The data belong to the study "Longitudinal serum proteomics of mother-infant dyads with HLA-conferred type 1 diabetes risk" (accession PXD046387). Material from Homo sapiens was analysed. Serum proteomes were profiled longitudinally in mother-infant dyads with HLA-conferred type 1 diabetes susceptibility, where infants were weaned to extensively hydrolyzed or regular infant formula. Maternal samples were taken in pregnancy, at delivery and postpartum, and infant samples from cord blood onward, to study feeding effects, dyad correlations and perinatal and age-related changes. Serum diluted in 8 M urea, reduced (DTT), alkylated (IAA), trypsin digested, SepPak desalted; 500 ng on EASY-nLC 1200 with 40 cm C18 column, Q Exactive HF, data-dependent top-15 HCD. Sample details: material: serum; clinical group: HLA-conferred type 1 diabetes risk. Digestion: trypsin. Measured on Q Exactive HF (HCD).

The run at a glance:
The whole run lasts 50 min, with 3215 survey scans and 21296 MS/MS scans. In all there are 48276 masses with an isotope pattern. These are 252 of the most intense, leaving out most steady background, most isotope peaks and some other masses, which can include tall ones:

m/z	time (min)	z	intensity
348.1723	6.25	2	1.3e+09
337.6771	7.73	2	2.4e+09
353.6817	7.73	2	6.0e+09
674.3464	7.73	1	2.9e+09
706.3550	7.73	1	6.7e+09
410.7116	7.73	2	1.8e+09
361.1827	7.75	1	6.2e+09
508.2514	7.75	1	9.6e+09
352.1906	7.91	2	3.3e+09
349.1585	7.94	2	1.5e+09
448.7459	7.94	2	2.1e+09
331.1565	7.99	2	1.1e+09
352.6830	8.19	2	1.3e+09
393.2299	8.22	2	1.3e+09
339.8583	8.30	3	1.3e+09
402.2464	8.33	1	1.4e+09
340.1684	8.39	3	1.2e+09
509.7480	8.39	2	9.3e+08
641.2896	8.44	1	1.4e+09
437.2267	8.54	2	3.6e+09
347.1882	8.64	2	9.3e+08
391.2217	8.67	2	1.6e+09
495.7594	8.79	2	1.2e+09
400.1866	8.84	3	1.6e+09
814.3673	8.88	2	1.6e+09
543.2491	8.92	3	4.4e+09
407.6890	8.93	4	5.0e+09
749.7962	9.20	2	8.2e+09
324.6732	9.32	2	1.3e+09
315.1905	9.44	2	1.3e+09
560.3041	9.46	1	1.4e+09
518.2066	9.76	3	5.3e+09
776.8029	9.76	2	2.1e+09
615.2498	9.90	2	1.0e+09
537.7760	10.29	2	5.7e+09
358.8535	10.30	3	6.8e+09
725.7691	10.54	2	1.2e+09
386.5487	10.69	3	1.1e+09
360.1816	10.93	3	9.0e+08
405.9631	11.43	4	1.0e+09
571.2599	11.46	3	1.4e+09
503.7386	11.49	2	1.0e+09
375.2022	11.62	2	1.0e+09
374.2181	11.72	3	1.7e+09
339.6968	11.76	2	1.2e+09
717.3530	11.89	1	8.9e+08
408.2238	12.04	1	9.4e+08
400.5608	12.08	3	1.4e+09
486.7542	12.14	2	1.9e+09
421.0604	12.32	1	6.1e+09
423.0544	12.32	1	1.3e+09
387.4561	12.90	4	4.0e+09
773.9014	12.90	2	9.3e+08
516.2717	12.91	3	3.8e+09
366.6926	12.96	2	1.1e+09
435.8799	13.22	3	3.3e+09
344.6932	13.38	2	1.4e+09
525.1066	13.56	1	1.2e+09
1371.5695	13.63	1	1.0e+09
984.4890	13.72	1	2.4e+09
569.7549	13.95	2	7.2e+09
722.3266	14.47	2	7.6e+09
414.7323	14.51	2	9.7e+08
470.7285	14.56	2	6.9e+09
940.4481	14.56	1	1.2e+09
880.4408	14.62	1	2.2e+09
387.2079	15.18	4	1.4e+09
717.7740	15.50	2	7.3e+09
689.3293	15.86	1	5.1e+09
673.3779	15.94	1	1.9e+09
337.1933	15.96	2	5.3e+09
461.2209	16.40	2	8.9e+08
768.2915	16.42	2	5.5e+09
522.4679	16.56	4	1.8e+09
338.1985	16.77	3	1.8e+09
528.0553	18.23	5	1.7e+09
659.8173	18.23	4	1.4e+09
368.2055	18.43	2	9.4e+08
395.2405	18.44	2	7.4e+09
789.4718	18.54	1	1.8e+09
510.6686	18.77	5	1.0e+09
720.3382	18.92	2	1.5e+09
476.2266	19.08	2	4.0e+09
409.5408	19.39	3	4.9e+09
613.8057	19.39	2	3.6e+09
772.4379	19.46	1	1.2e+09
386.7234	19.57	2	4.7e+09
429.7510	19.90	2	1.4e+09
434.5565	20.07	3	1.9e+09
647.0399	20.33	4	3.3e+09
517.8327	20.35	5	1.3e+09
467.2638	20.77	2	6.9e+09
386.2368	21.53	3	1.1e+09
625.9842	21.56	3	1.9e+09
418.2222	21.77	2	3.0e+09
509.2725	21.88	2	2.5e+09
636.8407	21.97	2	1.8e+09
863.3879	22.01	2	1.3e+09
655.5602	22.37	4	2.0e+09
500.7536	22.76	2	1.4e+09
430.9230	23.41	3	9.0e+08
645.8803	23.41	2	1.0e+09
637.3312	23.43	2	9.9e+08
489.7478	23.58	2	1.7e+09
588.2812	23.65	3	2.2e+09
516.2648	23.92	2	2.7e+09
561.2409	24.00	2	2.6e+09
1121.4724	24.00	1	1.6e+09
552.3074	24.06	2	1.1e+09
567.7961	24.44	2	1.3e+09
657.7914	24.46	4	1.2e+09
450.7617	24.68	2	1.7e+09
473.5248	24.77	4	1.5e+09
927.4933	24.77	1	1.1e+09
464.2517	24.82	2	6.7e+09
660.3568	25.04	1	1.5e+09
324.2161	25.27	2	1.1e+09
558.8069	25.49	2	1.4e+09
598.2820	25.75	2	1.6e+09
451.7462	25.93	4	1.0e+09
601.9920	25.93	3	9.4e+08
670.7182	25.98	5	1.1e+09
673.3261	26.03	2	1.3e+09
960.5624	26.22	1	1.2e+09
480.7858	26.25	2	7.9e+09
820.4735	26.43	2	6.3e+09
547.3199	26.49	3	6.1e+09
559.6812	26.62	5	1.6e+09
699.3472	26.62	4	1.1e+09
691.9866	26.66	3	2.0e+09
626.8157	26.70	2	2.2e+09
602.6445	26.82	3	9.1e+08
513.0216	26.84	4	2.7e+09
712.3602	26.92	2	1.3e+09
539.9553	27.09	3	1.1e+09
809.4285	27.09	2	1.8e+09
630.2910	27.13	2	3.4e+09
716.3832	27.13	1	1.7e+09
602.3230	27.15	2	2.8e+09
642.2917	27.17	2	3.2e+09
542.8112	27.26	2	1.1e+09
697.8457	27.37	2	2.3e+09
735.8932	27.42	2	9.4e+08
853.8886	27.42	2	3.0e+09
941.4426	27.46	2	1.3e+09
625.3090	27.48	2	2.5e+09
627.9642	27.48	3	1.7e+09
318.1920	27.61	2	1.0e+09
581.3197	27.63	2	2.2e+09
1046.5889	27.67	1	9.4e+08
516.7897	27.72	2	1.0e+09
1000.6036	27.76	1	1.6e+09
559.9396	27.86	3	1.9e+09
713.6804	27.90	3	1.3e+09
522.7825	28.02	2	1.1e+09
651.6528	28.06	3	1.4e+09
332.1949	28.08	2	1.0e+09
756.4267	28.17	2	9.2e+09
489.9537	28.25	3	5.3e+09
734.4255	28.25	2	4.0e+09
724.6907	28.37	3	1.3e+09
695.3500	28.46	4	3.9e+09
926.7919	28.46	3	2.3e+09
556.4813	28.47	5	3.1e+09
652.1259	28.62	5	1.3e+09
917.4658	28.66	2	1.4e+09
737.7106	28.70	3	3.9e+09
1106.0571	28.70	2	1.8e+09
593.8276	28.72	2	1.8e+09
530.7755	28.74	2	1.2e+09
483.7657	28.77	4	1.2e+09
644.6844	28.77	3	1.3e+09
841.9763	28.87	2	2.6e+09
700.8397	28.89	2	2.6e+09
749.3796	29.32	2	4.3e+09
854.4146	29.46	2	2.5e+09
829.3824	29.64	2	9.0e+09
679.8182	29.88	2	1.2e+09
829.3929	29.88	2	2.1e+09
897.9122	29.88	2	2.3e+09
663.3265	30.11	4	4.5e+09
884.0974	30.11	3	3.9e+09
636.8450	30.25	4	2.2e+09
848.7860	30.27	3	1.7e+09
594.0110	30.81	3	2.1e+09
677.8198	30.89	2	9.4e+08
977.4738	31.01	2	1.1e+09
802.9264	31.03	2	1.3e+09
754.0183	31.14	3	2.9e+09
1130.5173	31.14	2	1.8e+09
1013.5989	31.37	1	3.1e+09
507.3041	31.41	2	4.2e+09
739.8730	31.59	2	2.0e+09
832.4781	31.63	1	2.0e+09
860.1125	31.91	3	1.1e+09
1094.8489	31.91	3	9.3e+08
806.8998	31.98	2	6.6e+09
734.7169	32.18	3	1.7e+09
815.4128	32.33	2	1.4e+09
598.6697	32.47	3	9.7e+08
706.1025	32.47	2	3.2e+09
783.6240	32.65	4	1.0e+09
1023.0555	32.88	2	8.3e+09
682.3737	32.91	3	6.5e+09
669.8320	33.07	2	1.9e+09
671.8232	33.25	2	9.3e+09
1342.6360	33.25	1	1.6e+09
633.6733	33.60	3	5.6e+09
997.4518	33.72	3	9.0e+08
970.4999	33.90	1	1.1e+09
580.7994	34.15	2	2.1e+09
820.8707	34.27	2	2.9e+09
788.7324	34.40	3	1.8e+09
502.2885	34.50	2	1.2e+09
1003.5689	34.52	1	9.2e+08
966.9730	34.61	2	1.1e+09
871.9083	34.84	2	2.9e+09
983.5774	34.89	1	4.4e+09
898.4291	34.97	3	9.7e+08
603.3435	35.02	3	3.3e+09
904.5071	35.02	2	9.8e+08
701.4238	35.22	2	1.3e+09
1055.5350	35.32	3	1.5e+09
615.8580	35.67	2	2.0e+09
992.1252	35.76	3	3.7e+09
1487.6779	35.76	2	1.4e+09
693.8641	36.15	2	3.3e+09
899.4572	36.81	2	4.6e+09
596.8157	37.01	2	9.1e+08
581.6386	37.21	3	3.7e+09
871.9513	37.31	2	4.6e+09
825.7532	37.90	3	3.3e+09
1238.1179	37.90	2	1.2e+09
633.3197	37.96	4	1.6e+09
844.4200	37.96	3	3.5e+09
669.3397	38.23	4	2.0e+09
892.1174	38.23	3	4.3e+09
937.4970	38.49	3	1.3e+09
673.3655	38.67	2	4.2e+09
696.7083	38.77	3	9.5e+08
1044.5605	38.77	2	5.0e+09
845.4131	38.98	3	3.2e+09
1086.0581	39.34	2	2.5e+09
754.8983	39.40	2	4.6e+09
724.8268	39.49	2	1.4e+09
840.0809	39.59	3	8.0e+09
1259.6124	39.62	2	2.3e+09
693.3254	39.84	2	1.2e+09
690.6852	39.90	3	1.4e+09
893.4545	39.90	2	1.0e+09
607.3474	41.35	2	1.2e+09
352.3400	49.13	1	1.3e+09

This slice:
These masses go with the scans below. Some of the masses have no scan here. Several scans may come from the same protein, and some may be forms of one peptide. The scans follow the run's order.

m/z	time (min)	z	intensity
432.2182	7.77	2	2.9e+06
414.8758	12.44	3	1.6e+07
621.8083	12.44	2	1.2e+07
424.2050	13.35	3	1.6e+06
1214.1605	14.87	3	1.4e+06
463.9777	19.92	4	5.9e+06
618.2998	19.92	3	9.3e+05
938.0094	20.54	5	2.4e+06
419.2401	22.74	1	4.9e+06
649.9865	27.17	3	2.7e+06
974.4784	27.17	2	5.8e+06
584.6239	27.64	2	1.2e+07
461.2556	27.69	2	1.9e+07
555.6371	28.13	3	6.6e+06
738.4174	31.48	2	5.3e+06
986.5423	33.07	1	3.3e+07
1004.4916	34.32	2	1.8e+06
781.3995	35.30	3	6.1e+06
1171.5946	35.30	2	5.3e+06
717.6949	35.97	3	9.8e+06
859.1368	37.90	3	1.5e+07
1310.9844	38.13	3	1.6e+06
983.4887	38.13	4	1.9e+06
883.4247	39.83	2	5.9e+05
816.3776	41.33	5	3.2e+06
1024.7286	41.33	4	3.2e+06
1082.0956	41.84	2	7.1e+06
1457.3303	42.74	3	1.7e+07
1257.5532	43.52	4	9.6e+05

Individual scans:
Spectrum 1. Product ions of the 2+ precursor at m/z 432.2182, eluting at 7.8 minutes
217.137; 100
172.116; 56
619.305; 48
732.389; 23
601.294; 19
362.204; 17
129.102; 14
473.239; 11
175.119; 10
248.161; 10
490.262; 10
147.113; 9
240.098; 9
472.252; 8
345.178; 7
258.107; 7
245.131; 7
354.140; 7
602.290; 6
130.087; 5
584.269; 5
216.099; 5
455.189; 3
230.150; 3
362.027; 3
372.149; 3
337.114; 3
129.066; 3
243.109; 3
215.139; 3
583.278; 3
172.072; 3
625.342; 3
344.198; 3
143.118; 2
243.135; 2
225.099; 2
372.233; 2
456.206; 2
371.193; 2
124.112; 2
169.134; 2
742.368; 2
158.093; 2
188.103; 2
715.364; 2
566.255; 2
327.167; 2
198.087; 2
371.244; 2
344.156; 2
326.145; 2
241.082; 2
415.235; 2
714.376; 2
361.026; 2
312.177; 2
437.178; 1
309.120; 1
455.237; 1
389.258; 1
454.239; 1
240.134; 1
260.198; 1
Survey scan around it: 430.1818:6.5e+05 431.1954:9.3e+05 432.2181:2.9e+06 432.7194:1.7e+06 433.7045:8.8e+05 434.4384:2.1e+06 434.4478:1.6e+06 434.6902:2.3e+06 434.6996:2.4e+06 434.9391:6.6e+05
Annotation: y1-H2O (129.10); y1-NH3 (130.09); y1 (147.11); int(NT-CO) (188.10); int(NT-H2O) (198.09); int(IE-CO) (215.14); int(NT) (216.10); a2 (217.14); y2-H2O (230.15); int(EQ-H2O) (240.10); int(QN) (243.11); int(IE) (243.14); b2 (245.13); y2 (248.16); int(EQ) (258.11); int(QNT-H2O) (326.15); int(QNT) (344.16); y3-NH3 (345.18); int(EQN-H2O) (354.14); y3 (362.20); int(IEQ) (371.19); int(EQN) (372.15); y4-H2O (472.25); y4-NH3 (473.24); y4 (490.26); y5-H2O (601.29); y5 (619.31); y6-H2O (714.38); y6-NH3 (715.36); y6 (732.39)
Sequence: MIEQNTK
Match confidence: near certain, 99%
Source protein: Alpha-1-antitrypsin (SERPINA1, P01009)

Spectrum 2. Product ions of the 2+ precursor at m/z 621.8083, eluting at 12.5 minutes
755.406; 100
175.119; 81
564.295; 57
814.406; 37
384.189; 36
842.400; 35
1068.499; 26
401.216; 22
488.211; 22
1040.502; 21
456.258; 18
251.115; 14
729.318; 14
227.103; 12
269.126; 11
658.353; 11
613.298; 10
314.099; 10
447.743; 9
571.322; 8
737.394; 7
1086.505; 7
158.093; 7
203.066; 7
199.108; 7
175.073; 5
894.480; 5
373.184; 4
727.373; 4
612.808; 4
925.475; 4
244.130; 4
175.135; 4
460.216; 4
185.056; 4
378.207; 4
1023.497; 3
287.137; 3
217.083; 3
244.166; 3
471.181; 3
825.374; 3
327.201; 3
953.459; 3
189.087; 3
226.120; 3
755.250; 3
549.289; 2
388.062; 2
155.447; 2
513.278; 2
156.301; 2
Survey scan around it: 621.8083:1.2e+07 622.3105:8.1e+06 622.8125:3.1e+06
Annotation: y1-NH3 (158.09); a2 (175.07); y1 (175.12); b2-H2O (185.06); int(SE-CO) (189.09); int(PE-CO) (199.11); b2 (203.07); int(SE) (217.08); int(PE) (227.10); y2-NH3 (287.14); b3-H2O (314.10); int(SER) (373.18); y7++ (378.21); y3-NH3 (384.19); y3 (401.22); y8-NH3++ (447.74); y8++ (456.26); a4 (460.22); b4-NH3 (471.18); b4 (488.21); y10++ (564.30); y5 (571.32); prec-H2O++ (612.81); prec-NH3++ (613.30); y6 (658.35); b7 (729.32); y7-H2O (737.39); y7 (755.41); a8 (814.41); b8-NH3 (825.37); b8 (842.40); y8-NH3 (894.48); a10 (1040.50); b10 (1068.50)
Sequence: DSERPSGIPER
Match confidence: near certain, 99%
Source protein: Immunoglobulin lambda variable 3-25 (IGLV3-25, P01717) (or a close relative)

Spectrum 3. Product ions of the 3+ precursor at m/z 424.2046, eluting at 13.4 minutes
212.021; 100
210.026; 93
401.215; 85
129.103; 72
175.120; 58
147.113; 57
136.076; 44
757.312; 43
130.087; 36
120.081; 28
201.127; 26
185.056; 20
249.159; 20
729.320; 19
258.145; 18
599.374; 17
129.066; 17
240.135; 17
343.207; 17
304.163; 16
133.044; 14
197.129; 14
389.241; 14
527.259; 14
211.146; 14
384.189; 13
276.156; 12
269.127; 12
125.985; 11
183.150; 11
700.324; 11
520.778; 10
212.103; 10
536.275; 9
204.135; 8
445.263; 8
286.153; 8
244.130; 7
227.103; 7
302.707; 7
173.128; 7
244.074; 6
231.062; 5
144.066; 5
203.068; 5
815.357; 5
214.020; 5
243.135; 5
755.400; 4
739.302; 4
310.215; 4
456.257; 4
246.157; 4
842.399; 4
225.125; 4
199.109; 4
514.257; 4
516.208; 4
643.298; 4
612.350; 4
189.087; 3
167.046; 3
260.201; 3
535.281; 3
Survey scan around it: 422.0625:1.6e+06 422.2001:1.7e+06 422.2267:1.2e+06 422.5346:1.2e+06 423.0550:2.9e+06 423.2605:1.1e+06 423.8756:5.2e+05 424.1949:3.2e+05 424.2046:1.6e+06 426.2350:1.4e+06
Compared with scan 2, this peptide measures about 27.99 Da heavier. The peaks in common include that scan's y1, y3, y7 and y8++. Moved by the same mass: that scan's b2 to 231.06, b4 to 516.21, b7 to 757.31.
Annotation: y1 (175.12); a2 (203.07); b2 (231.06); int(SGI-H2O) (240.14); int(SGI) (258.15); y2-H2O (286.15); y2 (304.16); y3-NH3 (384.19); y3 (401.22); y8++ (456.26); b4 (516.21); y9++ (520.78); a7 (729.32); b7-H2O (739.30); y7 (755.40); b7 (757.31)
Sequence: DS[Formyl]ERPSGIPER
Match confidence: toss-up, 60%
Not ruled out: [Formyl]-DSERPSGIPER - long shot, 25%
The site of the modification is ambiguous.
Source protein: Immunoglobulin lambda variable 3-25 (IGLV3-25, P01717) (or a close relative)

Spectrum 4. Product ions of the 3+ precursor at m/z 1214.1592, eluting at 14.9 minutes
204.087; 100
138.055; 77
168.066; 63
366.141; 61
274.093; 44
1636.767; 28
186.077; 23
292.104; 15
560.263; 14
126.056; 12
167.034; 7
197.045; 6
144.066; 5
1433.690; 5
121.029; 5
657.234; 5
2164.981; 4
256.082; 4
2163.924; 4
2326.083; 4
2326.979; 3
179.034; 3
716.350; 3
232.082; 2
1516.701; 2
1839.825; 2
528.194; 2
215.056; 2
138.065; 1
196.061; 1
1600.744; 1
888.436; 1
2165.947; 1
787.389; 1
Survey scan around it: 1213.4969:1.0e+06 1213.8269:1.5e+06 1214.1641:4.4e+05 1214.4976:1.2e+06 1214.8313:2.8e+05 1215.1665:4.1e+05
Annotation: oxonium HexNAc fragment (138.06); oxonium HexNAc fragment (144.07); oxonium HexNAc-2H2O (168.07); oxonium HexNAc-H2O (186.08); oxonium HexNAc (204.09); oxonium NeuAc-H2O (274.09); oxonium NeuAc (292.10); oxonium HexHexNAc (366.14); oxonium Hex2HexNAc (528.19); y4 (560.26); oxonium HexHexNAcNeuAc (657.23); y6 (716.35); y7 (787.39); y8 (888.44); Y0 (1433.69); Y1 (1636.77); Y2 (1839.83); Y4 (2163.92)
Sequence: GTAN[Glycan:HexNAc4Hex5NeuAc2]TTTAGVPC[Carbamidomethyl]QR with an M+2 precursor
Match confidence: very likely, 90%
Source protein: Hepatocyte growth factor-like protein (MST1, P26927)

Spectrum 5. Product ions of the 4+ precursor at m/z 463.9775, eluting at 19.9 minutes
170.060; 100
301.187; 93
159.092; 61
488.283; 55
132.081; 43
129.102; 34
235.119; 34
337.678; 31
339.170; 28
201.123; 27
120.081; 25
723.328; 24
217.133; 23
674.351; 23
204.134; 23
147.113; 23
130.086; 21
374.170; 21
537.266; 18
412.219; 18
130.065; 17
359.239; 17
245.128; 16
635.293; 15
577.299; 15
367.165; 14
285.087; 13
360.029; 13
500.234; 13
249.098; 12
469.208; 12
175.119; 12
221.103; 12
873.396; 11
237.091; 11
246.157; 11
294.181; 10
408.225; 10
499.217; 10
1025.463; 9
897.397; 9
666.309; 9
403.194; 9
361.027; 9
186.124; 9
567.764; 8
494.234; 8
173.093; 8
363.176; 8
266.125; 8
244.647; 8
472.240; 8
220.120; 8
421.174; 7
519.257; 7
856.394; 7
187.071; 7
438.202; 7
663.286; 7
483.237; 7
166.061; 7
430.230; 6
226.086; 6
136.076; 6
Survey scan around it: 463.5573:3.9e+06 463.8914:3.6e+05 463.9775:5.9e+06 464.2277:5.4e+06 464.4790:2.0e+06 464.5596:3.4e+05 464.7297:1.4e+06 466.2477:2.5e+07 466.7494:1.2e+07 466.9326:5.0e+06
Annotation: F immonium (120.08); y1-H2O (129.10); y1-NH3 (130.09); y1 (147.11); W immonium (159.09); y2-H2O (186.12); y2 (204.13); y3 (301.19); y6++ (337.68); int(QHP) (363.18); int(PFE) (374.17); y4-H2O (412.22); y4 (430.23); int(DLQH) (494.23); int(QHPH) (500.23); y5 (577.30); b5-NH3 (663.29); y6 (674.35); b7-NH3 (897.40); b8-NH3 (1025.46)
Sequence: WDLQHPHQHPFEPGK
Match confidence: very likely, 90%
Source protein: Hepatocyte growth factor-like protein (MST1, P26927) (or a close relative)

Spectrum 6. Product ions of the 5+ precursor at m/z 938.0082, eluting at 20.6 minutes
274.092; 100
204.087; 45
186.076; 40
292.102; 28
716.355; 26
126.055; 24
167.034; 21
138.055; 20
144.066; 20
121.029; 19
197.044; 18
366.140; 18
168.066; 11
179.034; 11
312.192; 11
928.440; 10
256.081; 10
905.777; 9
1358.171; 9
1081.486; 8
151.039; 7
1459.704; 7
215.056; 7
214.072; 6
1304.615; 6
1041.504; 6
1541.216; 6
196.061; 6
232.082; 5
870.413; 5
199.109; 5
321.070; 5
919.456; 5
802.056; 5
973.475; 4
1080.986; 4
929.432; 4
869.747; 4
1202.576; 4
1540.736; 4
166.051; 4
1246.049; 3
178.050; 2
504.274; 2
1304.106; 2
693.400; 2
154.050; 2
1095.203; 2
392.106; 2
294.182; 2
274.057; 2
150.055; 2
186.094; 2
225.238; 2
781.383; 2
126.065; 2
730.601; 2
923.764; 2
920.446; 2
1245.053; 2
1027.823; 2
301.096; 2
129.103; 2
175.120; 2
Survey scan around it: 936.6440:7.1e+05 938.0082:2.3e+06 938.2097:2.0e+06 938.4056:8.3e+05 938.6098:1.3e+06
Annotation: none
Sequence: unassigned

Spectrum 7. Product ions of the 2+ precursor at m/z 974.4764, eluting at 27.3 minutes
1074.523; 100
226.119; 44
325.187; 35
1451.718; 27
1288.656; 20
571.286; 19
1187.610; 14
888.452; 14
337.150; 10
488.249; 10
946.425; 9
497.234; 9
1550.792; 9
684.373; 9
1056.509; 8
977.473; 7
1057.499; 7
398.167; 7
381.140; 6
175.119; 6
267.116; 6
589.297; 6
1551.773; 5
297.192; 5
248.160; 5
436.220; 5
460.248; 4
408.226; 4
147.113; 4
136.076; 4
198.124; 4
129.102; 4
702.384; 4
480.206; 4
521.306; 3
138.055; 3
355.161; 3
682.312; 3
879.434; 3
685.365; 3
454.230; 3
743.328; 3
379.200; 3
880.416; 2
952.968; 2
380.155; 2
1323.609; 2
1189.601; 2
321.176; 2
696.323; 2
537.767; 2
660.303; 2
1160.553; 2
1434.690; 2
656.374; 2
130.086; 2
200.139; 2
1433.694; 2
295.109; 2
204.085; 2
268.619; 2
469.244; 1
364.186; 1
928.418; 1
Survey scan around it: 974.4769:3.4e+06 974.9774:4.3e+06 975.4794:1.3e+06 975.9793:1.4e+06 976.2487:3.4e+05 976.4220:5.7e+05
Annotation: y1-H2O (129.10); y1-NH3 (130.09); Y immonium (136.08); y1 (147.11); int(PQ-CO) (198.12); int(PQ) (226.12); y2 (248.16); int(PQV) (325.19); int(VYT) (364.19); y3 (379.20); b3-H2O (380.16); b3-NH3 (381.14); b3 (398.17); a4 (469.24); b4-NH3 (480.21); int(PQVY) (488.25); b4 (497.23); y9++ (537.77); int(PQVYT) (589.30); b5 (660.30); int(PQVYTL) (702.38); b6-H2O (743.33); y7 (880.42); y15++ (888.45); y8 (977.47); y9-H2O (1056.51); y9-NH3 (1057.50); y9 (1074.52); y10 (1187.61); y11 (1288.66); y12-NH3 (1434.69); y12 (1451.72); y13 (1550.79)
Sequence: [Carbamyl]-EPQVYTLPPSREEMTK
Match confidence: very likely, 90%
Source protein: Immunoglobulin heavy constant gamma 3 (IGHG3, P01860) (or a close relative)

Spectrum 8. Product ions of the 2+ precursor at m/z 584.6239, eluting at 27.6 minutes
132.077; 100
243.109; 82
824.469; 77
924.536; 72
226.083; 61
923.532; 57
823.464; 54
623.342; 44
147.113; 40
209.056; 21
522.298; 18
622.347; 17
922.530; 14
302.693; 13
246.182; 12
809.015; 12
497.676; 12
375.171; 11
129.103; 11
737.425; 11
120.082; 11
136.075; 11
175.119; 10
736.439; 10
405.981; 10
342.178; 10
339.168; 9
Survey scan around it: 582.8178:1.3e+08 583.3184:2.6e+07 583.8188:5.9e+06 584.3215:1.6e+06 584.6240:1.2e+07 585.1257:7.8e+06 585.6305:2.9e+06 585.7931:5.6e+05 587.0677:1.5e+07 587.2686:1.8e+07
Annotation: none
Sequence: no confident match

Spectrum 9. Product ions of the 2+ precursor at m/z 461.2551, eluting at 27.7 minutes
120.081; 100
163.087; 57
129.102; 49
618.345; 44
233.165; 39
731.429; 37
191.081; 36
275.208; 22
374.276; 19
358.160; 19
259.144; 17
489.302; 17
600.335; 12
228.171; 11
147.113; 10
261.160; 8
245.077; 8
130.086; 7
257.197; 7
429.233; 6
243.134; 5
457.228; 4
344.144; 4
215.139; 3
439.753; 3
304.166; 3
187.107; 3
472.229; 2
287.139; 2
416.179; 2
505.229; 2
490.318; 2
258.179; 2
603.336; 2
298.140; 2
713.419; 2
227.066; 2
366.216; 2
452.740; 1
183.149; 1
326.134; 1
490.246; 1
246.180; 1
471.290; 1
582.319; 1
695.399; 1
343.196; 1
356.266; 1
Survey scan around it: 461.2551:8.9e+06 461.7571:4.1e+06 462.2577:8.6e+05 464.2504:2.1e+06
Annotation: F immonium (120.08); y1-H2O (129.10); y1-NH3 (130.09); y1 (147.11); a1 (163.09); b1 (191.08); int(LE-CO) (215.14); int(ED-H2O) (227.07); int(VK) (228.17); int(LE) (243.13); int(ED) (245.08); y2-H2O (257.20); y2-NH3 (258.18); y2 (275.21); b2 (304.17); int(EDV-H2O) (326.13); int(DVK) (343.20); int(EDV) (344.14); y3-H2O (356.27); int(LED) (358.16); y6++ (366.22); y3 (374.28); prec-NH3++ (452.74); int(LEDV) (457.23); y4-H2O (471.29); y4 (489.30); y5-H2O (600.34); y5 (618.35); y6-H2O (713.42); y6 (731.43)
Sequence: [Carbamyl]-FLEDVKK
Match confidence: very likely, 85%
Source protein: Alpha-1-antitrypsin (SERPINA1, P01009)

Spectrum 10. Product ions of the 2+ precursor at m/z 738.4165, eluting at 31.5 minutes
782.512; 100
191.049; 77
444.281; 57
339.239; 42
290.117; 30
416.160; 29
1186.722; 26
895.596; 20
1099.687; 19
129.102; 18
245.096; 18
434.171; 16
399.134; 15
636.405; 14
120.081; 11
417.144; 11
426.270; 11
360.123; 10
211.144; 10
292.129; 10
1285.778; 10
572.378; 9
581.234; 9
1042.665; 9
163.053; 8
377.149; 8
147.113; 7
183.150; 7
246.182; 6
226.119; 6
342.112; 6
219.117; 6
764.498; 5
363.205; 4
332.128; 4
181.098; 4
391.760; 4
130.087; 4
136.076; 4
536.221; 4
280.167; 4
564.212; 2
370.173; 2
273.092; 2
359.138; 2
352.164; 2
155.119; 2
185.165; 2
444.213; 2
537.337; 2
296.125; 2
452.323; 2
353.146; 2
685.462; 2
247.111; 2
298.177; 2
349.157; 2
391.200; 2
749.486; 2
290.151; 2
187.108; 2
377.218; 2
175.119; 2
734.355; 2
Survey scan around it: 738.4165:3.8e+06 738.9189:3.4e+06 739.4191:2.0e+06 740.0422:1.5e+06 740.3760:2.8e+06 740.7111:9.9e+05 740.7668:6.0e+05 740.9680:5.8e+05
Annotation: F immonium (120.08); y1-H2O (129.10); y1-NH3 (130.09); y1 (147.11); a1 (163.05); int(IP-CO) (183.15); int(VS) (187.11); b1 (191.05); int(IP) (211.14); b2-CH4SO (226.12); y2 (246.18); int(PTV-H2O) (280.17); b2 (290.12); int(SGF) (292.13); int(PTV) (298.18); int(PLK) (339.24); a3 (349.16); b3-H2O (359.14); b4-CH4SO (370.17); b3 (377.15); int(VSGF) (391.20); y7++ (391.76); b4-H2O (416.16); y4-H2O (426.27); b4 (434.17); y4 (444.28); int(IPLK) (452.32); int(PLKPT) (537.34); y5 (572.38); b5 (581.23); int(PLKPTV) (636.41); y6 (685.46); y7-H2O (764.50); y7 (782.51); y8 (895.60); y9 (1042.67); y10 (1099.69); y11 (1186.72); y12 (1285.78)
Sequence: [Carbamyl]-M[Oxidation]VSGFIPLKPTVK
Match confidence: very likely, 90%
Source protein: Alpha-2-macroglobulin (A2M, P01023) (or a close relative)

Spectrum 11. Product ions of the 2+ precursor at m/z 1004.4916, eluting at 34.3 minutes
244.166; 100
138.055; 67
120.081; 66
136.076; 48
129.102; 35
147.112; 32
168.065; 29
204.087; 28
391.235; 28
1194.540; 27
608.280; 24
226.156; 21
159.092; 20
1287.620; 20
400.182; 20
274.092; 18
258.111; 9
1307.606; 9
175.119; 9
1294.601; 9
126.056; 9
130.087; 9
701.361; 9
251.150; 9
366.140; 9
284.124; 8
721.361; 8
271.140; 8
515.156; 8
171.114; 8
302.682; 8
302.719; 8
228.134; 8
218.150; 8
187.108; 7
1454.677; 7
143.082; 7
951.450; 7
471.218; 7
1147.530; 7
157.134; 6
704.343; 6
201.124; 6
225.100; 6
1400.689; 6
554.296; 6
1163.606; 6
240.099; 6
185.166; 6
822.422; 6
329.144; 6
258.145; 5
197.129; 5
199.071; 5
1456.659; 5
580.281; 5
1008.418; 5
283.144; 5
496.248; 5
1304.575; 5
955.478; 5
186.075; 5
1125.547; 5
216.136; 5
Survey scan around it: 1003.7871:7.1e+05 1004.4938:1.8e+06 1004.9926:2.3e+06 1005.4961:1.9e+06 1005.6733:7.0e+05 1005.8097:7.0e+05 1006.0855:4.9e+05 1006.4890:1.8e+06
Annotation: F immonium (120.08); y1-H2O (129.10); y1-NH3 (130.09); Y immonium (136.08); b1 (143.08); y1 (147.11); y2-H2O (226.16); y2 (244.17); int(HL) (251.15); b2 (271.14); int(QEA) (329.14); y3 (391.24); b3 (400.18); b4 (471.22); y4 (554.30); a5 (580.28); b5 (608.28); y5 (701.36); b6-NH3 (704.34); b6 (721.36); b7 (822.42); b8 (951.45); b10 (1194.54); y10 (1287.62); b11 (1307.61); y11 (1400.69); b12 (1454.68)
Sequence: [Carbamyl]-VQEAHLTEDQIFYFPK
Match confidence: very likely, 85%
Source protein: Complement component C8 gamma chain (C8G, P07360)

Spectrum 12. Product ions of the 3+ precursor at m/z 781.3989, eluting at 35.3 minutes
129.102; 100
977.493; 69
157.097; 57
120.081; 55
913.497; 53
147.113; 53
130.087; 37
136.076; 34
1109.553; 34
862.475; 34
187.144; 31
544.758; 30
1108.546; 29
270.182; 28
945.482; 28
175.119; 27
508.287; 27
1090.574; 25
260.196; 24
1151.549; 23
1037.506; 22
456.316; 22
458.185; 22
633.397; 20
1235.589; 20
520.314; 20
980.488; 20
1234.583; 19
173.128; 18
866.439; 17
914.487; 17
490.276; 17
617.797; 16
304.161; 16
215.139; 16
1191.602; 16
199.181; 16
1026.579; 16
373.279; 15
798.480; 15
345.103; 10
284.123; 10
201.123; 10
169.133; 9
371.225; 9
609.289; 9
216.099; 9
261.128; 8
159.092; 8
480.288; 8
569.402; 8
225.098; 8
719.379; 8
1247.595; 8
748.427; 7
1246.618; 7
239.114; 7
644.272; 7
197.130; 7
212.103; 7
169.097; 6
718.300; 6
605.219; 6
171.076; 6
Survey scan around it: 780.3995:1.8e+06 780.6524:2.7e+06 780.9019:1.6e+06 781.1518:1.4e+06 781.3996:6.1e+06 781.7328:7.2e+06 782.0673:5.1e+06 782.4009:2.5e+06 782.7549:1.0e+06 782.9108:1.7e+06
Annotation: F immonium (120.08); a1 (129.10); y1-NH3 (130.09); y1 (147.11); b1 (157.10); y3++ (187.14); int(IT-H2O) (197.13); int(PN) (212.10); int(IT) (215.14); int(NT) (216.10); int(TH) (239.11); y2 (260.20); int(IM[Oxidation]) (261.13); b2 (270.18); int(DND) (345.10); b3 (371.23); y3 (373.28); y4-CH4SO (456.32); int(LDND) (458.19); a4 (480.29); b4-H2O (490.28); b4 (508.29); y4 (520.31); y5-CH4SO (569.40); b11-H2O++ (617.80); y5 (633.40); int(PNFNGN) (644.27); b6 (719.38); y6 (748.43); y7 (862.48); b7 (866.44); y8-CH4SO (913.50); y8 (977.49); b8 (980.49); y9-CH4SO (1026.58); b9 (1037.51); y9 (1090.57); b10 (1151.55); b11-H2O (1234.58); b11-NH3 (1235.59)
Sequence: [Carbamyl]-IITHPNFNGNTLDNDIM[Oxidation]LIK
Match confidence: very likely, 90%
Source protein: Trypsin (P00761, Sus scrofa), a common contaminant

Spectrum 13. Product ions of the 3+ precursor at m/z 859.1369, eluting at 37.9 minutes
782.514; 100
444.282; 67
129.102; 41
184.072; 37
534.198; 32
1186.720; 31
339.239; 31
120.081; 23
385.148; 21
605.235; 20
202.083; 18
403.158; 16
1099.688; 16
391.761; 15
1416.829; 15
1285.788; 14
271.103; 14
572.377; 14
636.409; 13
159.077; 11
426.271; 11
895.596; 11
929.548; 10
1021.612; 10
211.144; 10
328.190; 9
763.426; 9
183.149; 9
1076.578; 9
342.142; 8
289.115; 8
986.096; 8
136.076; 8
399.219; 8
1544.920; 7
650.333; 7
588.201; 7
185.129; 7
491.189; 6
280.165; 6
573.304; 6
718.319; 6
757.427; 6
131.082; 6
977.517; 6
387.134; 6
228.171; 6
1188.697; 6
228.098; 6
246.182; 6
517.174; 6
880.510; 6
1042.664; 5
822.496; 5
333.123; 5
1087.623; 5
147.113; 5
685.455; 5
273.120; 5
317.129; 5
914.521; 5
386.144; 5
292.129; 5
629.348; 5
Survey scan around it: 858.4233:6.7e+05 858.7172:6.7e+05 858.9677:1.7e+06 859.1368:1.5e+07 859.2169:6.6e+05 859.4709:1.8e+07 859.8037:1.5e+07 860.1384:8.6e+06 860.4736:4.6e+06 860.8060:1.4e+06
Relative to scan 10, this peptide measures about 1099.57 Da heavier. Shared peaks include scan 10's y6, y7, y7++, y8, y9, y10, y11 and y12.
Annotation: F immonium (120.08); y1-H2O (129.10); int(AS-CO) (131.08); y1 (147.11); int(AS) (159.08); int(IP-CO) (183.15); b2-H2O (184.07); int(AI) (185.13); b2 (202.08); int(IP) (211.14); y2-H2O (228.17); y2 (246.18); b3-H2O (271.10); int(ASN) (273.12); b3 (289.12); int(SGF) (292.13); int(NMA) (317.13); int(SNM) (333.12); int(PLK) (339.24); b4-H2O (385.15); y7++ (391.76); b4 (403.16); y4-H2O (426.27); y4 (444.28); b5-NH3 (517.17); b5 (534.20); y5 (572.38); b6 (605.24); int(PLKPTV) (636.41); y6 (685.46); b7 (718.32); y7 (782.51); y15++ (822.50); y8 (895.60); y17++ (929.55); y18++ (986.10); y19++ (1021.61); y9 (1042.66); y10 (1099.69); y11 (1186.72); y12 (1285.79); y13 (1416.83); y14 (1544.92)
Sequence: [Carbamyl]-SASNMAIVDVKMVSGFIPLKPTVK
Match confidence: very likely, 90%
Source protein: Alpha-2-macroglobulin (A2M, P01023)

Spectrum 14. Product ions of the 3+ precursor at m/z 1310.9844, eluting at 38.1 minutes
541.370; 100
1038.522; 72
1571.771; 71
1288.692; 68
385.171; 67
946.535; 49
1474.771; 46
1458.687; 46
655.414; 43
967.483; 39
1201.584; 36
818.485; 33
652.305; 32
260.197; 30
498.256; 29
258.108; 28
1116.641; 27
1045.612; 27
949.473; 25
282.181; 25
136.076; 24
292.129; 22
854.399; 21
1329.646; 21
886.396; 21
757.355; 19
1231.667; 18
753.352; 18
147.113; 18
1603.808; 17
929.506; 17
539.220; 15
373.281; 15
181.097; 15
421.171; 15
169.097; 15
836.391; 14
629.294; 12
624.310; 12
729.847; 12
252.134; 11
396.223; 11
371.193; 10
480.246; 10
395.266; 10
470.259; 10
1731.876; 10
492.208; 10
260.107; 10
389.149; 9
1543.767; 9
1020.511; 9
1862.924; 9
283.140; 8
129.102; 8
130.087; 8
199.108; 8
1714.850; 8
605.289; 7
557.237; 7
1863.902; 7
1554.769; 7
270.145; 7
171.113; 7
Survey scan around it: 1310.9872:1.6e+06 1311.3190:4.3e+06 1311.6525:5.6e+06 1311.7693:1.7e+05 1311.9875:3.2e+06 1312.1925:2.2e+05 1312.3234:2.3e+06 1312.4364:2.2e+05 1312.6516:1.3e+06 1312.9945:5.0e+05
Annotation: y1-H2O (129.10); y1-NH3 (130.09); Y immonium (136.08); y1 (147.11); int(PA) (169.10); int(AV) (171.11); int(PT-H2O) (181.10); int(PT) (199.11); int(PTA-H2O) (252.13); int(QE) (258.11); int(MQ) (260.11); y2 (260.20); int(PTA) (270.15); int(PAI) (282.18); int(NPA) (283.14); int(YQ) (292.13); int(QEL) (371.19); y3 (373.28); int(PTAD) (385.17); int(MQE) (389.15); int(PAII) (395.27); int(NPAI) (396.22); int(YQE) (421.17); int(AYQE) (492.21); int(PTADL) (498.26); b6 (539.22); y5 (541.37); a7 (624.31); int(PTADLM) (629.29); b7 (652.31); y6 (655.41); b14++ (729.85); b8 (753.35); y7 (818.49); b9-H2O (836.39); b9 (854.40); y8-NH3 (929.51); y8 (946.54); b10-H2O (949.47); b10 (967.48); b11-H2O (1020.51); b11 (1038.52); y9 (1045.61); y10 (1116.64); b12 (1201.58); y11 (1231.67); y12 (1288.69); b13 (1329.65); b14 (1458.69); y13 (1474.77); a15 (1543.77); b15 (1571.77); y14 (1603.81); y15-NH3 (1714.85); y15 (1731.88); y16 (1862.92)
Sequence: GGASEHITTLAYQELPTADLMQEWGDAVQYNPAIIK
Match confidence: near certain, 99%
Source protein: Complement component C8 beta chain (C8B, P07358)

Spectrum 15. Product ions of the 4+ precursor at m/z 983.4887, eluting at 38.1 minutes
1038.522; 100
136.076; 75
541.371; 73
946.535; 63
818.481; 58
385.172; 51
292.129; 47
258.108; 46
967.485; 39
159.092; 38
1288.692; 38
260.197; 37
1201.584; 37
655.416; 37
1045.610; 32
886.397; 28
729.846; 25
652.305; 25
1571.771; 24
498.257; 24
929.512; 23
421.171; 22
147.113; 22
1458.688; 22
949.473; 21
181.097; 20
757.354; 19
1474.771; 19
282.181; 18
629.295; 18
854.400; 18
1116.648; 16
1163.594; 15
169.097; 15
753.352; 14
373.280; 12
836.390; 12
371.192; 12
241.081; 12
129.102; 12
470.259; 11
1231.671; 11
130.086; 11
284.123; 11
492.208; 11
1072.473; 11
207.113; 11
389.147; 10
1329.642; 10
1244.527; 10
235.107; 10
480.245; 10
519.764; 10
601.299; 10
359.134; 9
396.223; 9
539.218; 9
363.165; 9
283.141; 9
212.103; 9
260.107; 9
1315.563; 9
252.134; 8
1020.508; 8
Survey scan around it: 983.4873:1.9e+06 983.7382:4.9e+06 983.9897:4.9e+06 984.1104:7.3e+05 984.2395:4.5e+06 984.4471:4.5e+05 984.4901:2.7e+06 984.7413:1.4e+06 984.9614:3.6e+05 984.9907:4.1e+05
The same neutral mass as scan 14, at another charge and at about the same time. The peaks in common include that scan's y6, y7, y8, y9, y10, y11, y12 and y13.
Annotation: y1-H2O (129.10); y1-NH3 (130.09); Y immonium (136.08); y1 (147.11); W immonium (159.09); int(PA) (169.10); int(AY-CO) (207.11); int(NP) (212.10); int(AY) (235.11); int(QE) (258.11); int(MQ) (260.11); y2 (260.20); int(PAI) (282.18); int(NPA) (283.14); int(YQ) (292.13); int(WGD) (359.13); int(AYQ) (363.17); int(QEL) (371.19); y3 (373.28); int(PTAD) (385.17); int(MQE) (389.15); int(NPAI) (396.22); int(YQE) (421.17); int(AYQE) (492.21); int(PTADL) (498.26); b11++ (519.76); b6 (539.22); y5 (541.37); b12++ (601.30); int(PTADLM) (629.30); b7 (652.31); y6 (655.42); b14++ (729.85); b8 (753.35); y7 (818.48); b9-H2O (836.39); b9 (854.40); y8-NH3 (929.51); y8 (946.54); b10-H2O (949.47); b10 (967.49); b11-H2O (1020.51); b11 (1038.52); y9 (1045.61); y10 (1116.65); b12 (1201.58); y11 (1231.67); y12 (1288.69); b13 (1329.64); b14 (1458.69); y13 (1474.77); b15 (1571.77)
Sequence: GGASEHITTLAYQELPTADLMQEWGDAVQYNPAIIK
Match confidence: near certain, 99%
Source protein: Complement component C8 beta chain (C8B, P07358)

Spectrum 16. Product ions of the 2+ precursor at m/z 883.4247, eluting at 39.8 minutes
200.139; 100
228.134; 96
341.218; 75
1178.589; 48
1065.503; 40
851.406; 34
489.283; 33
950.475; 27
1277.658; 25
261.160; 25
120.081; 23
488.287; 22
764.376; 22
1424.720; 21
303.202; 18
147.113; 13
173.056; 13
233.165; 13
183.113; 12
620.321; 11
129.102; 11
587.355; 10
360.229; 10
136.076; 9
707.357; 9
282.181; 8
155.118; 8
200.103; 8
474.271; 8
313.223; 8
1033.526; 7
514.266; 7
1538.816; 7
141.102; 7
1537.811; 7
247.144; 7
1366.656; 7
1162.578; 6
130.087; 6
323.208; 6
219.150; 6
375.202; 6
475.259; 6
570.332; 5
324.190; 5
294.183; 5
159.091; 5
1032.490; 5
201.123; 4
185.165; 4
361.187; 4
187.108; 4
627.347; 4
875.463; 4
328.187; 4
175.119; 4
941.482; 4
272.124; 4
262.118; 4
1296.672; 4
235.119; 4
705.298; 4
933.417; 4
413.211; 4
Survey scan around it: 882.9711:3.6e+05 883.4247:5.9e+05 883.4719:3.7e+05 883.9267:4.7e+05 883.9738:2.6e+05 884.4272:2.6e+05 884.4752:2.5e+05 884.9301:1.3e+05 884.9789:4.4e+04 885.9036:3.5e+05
Annotation: F immonium (120.08); y1-H2O (129.10); y1-NH3 (130.09); Y immonium (136.08); y1 (147.11); b1 (173.06); b2 (272.12); y2 (294.18); y4 (514.27); y5 (627.35); y7 (875.46); y9 (1033.53); y10 (1162.58); y12 (1366.66)
Sequence: [Carbamyl]-EVQGFESATFLGYFK
Match confidence: toss-up, 40%
Source protein: Gelsolin (GSN, P06396), if the peptide is right

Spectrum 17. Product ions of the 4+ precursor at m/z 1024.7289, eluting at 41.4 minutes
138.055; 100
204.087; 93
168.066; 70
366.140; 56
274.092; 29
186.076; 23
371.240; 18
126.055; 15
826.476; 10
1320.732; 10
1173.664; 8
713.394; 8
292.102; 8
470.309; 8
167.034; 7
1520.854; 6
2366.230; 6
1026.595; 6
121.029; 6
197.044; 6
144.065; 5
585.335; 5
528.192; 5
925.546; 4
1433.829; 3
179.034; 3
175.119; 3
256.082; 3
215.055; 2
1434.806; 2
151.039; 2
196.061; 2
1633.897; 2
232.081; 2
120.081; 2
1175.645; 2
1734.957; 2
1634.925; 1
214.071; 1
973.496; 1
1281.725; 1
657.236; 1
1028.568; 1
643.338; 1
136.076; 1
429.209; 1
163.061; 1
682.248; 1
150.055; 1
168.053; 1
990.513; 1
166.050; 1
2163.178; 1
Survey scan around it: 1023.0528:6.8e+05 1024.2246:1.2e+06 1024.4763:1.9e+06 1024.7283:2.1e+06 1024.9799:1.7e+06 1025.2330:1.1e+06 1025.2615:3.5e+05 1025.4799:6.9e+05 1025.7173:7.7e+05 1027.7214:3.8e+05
Annotation: none
Sequence: unassigned

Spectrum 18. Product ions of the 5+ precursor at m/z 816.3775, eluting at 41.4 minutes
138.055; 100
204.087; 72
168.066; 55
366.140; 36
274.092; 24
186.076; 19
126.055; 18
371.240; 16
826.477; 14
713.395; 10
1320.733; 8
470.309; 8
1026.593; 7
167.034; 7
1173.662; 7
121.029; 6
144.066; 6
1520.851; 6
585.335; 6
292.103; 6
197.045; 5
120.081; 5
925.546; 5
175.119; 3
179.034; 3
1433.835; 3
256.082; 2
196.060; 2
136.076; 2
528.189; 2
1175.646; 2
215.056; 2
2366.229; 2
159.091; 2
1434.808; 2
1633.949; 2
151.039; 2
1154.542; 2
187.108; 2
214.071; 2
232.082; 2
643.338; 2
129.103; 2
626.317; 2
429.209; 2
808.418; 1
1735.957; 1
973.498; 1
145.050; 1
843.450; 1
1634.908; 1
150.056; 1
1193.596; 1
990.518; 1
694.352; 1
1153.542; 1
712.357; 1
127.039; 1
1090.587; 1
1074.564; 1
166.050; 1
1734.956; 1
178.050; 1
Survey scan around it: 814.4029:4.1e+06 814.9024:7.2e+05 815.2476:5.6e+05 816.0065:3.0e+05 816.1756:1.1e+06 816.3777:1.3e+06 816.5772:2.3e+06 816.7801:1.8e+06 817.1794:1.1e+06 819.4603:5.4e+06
Annotation: none
Sequence: not identified

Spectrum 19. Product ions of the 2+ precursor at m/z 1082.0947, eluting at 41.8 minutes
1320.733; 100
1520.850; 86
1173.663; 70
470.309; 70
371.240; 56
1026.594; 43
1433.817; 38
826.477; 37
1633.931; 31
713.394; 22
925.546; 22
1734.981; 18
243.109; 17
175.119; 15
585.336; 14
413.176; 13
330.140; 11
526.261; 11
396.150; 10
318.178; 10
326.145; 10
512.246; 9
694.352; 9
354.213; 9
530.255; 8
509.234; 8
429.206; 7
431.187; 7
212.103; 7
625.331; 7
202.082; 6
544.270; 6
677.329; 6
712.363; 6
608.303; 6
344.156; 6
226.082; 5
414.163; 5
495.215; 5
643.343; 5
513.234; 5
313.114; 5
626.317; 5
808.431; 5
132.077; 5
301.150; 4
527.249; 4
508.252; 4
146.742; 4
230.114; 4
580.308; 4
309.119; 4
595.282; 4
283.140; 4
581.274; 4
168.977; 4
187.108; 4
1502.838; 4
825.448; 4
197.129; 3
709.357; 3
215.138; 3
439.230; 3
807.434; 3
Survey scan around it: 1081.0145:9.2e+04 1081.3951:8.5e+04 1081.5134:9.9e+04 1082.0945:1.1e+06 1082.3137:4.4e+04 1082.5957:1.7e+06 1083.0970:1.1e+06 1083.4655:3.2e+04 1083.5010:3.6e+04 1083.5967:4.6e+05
Annotation: y1 (175.12); b2 (187.11); int(VP) (197.13); int(SN) (202.08); int(QT-H2O) (212.10); int(TL) (215.14); int(QT) (230.11); int(NQ) (243.11); b3-H2O (283.14); b3 (301.15); int(NQT-H2O) (326.15); int(SNQ) (330.14); int(NQT) (344.16); y3-NH3 (354.21); y3 (371.24); b4 (429.21); int(SNQT) (431.19); y4 (470.31); b5-H2O (512.25); b5-NH3 (513.23); b5 (530.26); y5 (585.34); b6-H2O (625.33); b6-NH3 (626.32); b6 (643.34); b7-H2O (712.36); y6 (713.39); b8-H2O (825.45); y7 (826.48); y8 (925.55); y9 (1026.59); y10 (1173.66); y11 (1320.73); y12 (1433.82); y13-H2O (1502.84); y13 (1520.85); y14 (1633.93); y15 (1734.98)
Sequence: VSNQTLSLFFTVLQDVPVR
Match confidence: near certain, 99%
Source protein: Alpha-2-macroglobulin (A2M, P01023)

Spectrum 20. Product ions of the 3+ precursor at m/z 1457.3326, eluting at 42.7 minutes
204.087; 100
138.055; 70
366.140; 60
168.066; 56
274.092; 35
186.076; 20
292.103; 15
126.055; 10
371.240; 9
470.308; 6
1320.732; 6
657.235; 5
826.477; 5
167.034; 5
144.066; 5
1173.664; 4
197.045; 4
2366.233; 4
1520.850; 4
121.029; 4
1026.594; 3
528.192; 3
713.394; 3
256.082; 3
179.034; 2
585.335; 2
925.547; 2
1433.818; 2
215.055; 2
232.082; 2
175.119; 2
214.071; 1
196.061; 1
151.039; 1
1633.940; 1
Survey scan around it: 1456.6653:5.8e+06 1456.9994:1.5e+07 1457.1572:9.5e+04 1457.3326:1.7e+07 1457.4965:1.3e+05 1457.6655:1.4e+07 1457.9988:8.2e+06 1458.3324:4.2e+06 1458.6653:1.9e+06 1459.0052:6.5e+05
Annotation: none
Sequence: unknown

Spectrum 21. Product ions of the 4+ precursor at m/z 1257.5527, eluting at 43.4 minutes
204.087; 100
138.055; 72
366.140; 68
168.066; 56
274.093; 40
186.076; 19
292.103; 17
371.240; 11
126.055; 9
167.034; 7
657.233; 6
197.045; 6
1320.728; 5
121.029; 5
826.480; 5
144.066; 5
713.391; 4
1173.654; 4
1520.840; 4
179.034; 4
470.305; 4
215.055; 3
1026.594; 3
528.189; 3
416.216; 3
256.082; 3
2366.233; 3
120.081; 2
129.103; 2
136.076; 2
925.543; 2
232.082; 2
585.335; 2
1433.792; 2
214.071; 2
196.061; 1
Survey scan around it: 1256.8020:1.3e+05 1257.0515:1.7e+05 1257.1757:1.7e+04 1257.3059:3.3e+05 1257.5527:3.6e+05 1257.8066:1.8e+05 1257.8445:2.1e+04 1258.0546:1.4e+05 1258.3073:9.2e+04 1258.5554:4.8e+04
Annotation: none
Sequence: not identified

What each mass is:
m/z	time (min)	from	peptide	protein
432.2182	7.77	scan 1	MIEQNTK	SERPINA1
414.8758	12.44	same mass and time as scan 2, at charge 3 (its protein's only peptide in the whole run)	DSERPSGIPER	IGLV3-25 (or a close relative) (rests on one peptide)
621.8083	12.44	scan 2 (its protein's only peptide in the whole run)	DSERPSGIPER	IGLV3-25 (or a close relative) (rests on one peptide)
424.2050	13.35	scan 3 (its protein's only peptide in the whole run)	DS[Formyl]ERPSGIPER (site uncertain)	IGLV3-25 (or a close relative) (rests on one peptide)
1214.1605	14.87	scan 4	GTAN[Glycan:HexNAc4Hex5NeuAc2]TTTAGVPC[Carbamidomethyl]QR with an M+2 precursor	MST1
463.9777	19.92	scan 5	WDLQHPHQHPFEPGK	MST1 (or a close relative)
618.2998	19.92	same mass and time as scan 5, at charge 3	WDLQHPHQHPFEPGK	MST1 (or a close relative)
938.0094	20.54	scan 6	not assigned	-
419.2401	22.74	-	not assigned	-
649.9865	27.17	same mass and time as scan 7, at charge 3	[Carbamyl]-EPQVYTLPPSREEMTK	IGHG3 (or a close relative)
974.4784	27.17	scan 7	[Carbamyl]-EPQVYTLPPSREEMTK	IGHG3 (or a close relative)
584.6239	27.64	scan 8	not assigned	-
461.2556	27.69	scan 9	[Carbamyl]-FLEDVKK	SERPINA1
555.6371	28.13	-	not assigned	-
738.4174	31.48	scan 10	[Carbamyl]-M[Oxidation]VSGFIPLKPTVK	A2M (or a close relative)
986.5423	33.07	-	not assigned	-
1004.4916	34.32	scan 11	[Carbamyl]-VQEAHLTEDQIFYFPK	C8G
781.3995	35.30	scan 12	[Carbamyl]-IITHPNFNGNTLDNDIM[Oxidation]LIK	Trypsin (P00761) of Sus scrofa, a contaminant
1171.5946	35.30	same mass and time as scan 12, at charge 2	[Carbamyl]-IITHPNFNGNTLDNDIM[Oxidation]LIK	Trypsin (P00761) of Sus scrofa, a contaminant
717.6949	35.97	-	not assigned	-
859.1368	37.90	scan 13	[Carbamyl]-SASNMAIVDVKMVSGFIPLKPTVK	A2M
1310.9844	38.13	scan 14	GGASEHITTLAYQELPTADLMQEWGDAVQYNPAIIK	C8B
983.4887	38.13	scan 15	GGASEHITTLAYQELPTADLMQEWGDAVQYNPAIIK	C8B
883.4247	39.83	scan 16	[Carbamyl]-EVQGFESATFLGYFK (only a guess)	GSN, if the peptide is right
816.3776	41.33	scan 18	not assigned	-
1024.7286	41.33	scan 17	not assigned	-
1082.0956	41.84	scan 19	VSNQTLSLFFTVLQDVPVR	A2M
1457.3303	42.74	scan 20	not assigned	-
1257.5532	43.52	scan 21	not assigned	-

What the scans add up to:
- Scans 1 and 9: 2 peptides of Alpha-1-antitrypsin (SERPINA1, P01009). These scans cover residues 154-160 and 398-404 of its 418 residues.
- Scans 4 and 5: 2 peptides of Hepatocyte growth factor-like protein (MST1, P26927). These scans cover residues 215-229 and 293-306 of its 711 residues. 1 of the peptides could also come from a close relative.
- Scans 10, 13 and 19: 3 peptides of Alpha-2-macroglobulin (A2M, P01023). These scans cover residues 1374-1397 and 1422-1440 of its 1474 residues. 1 of the peptides could also come from a close relative.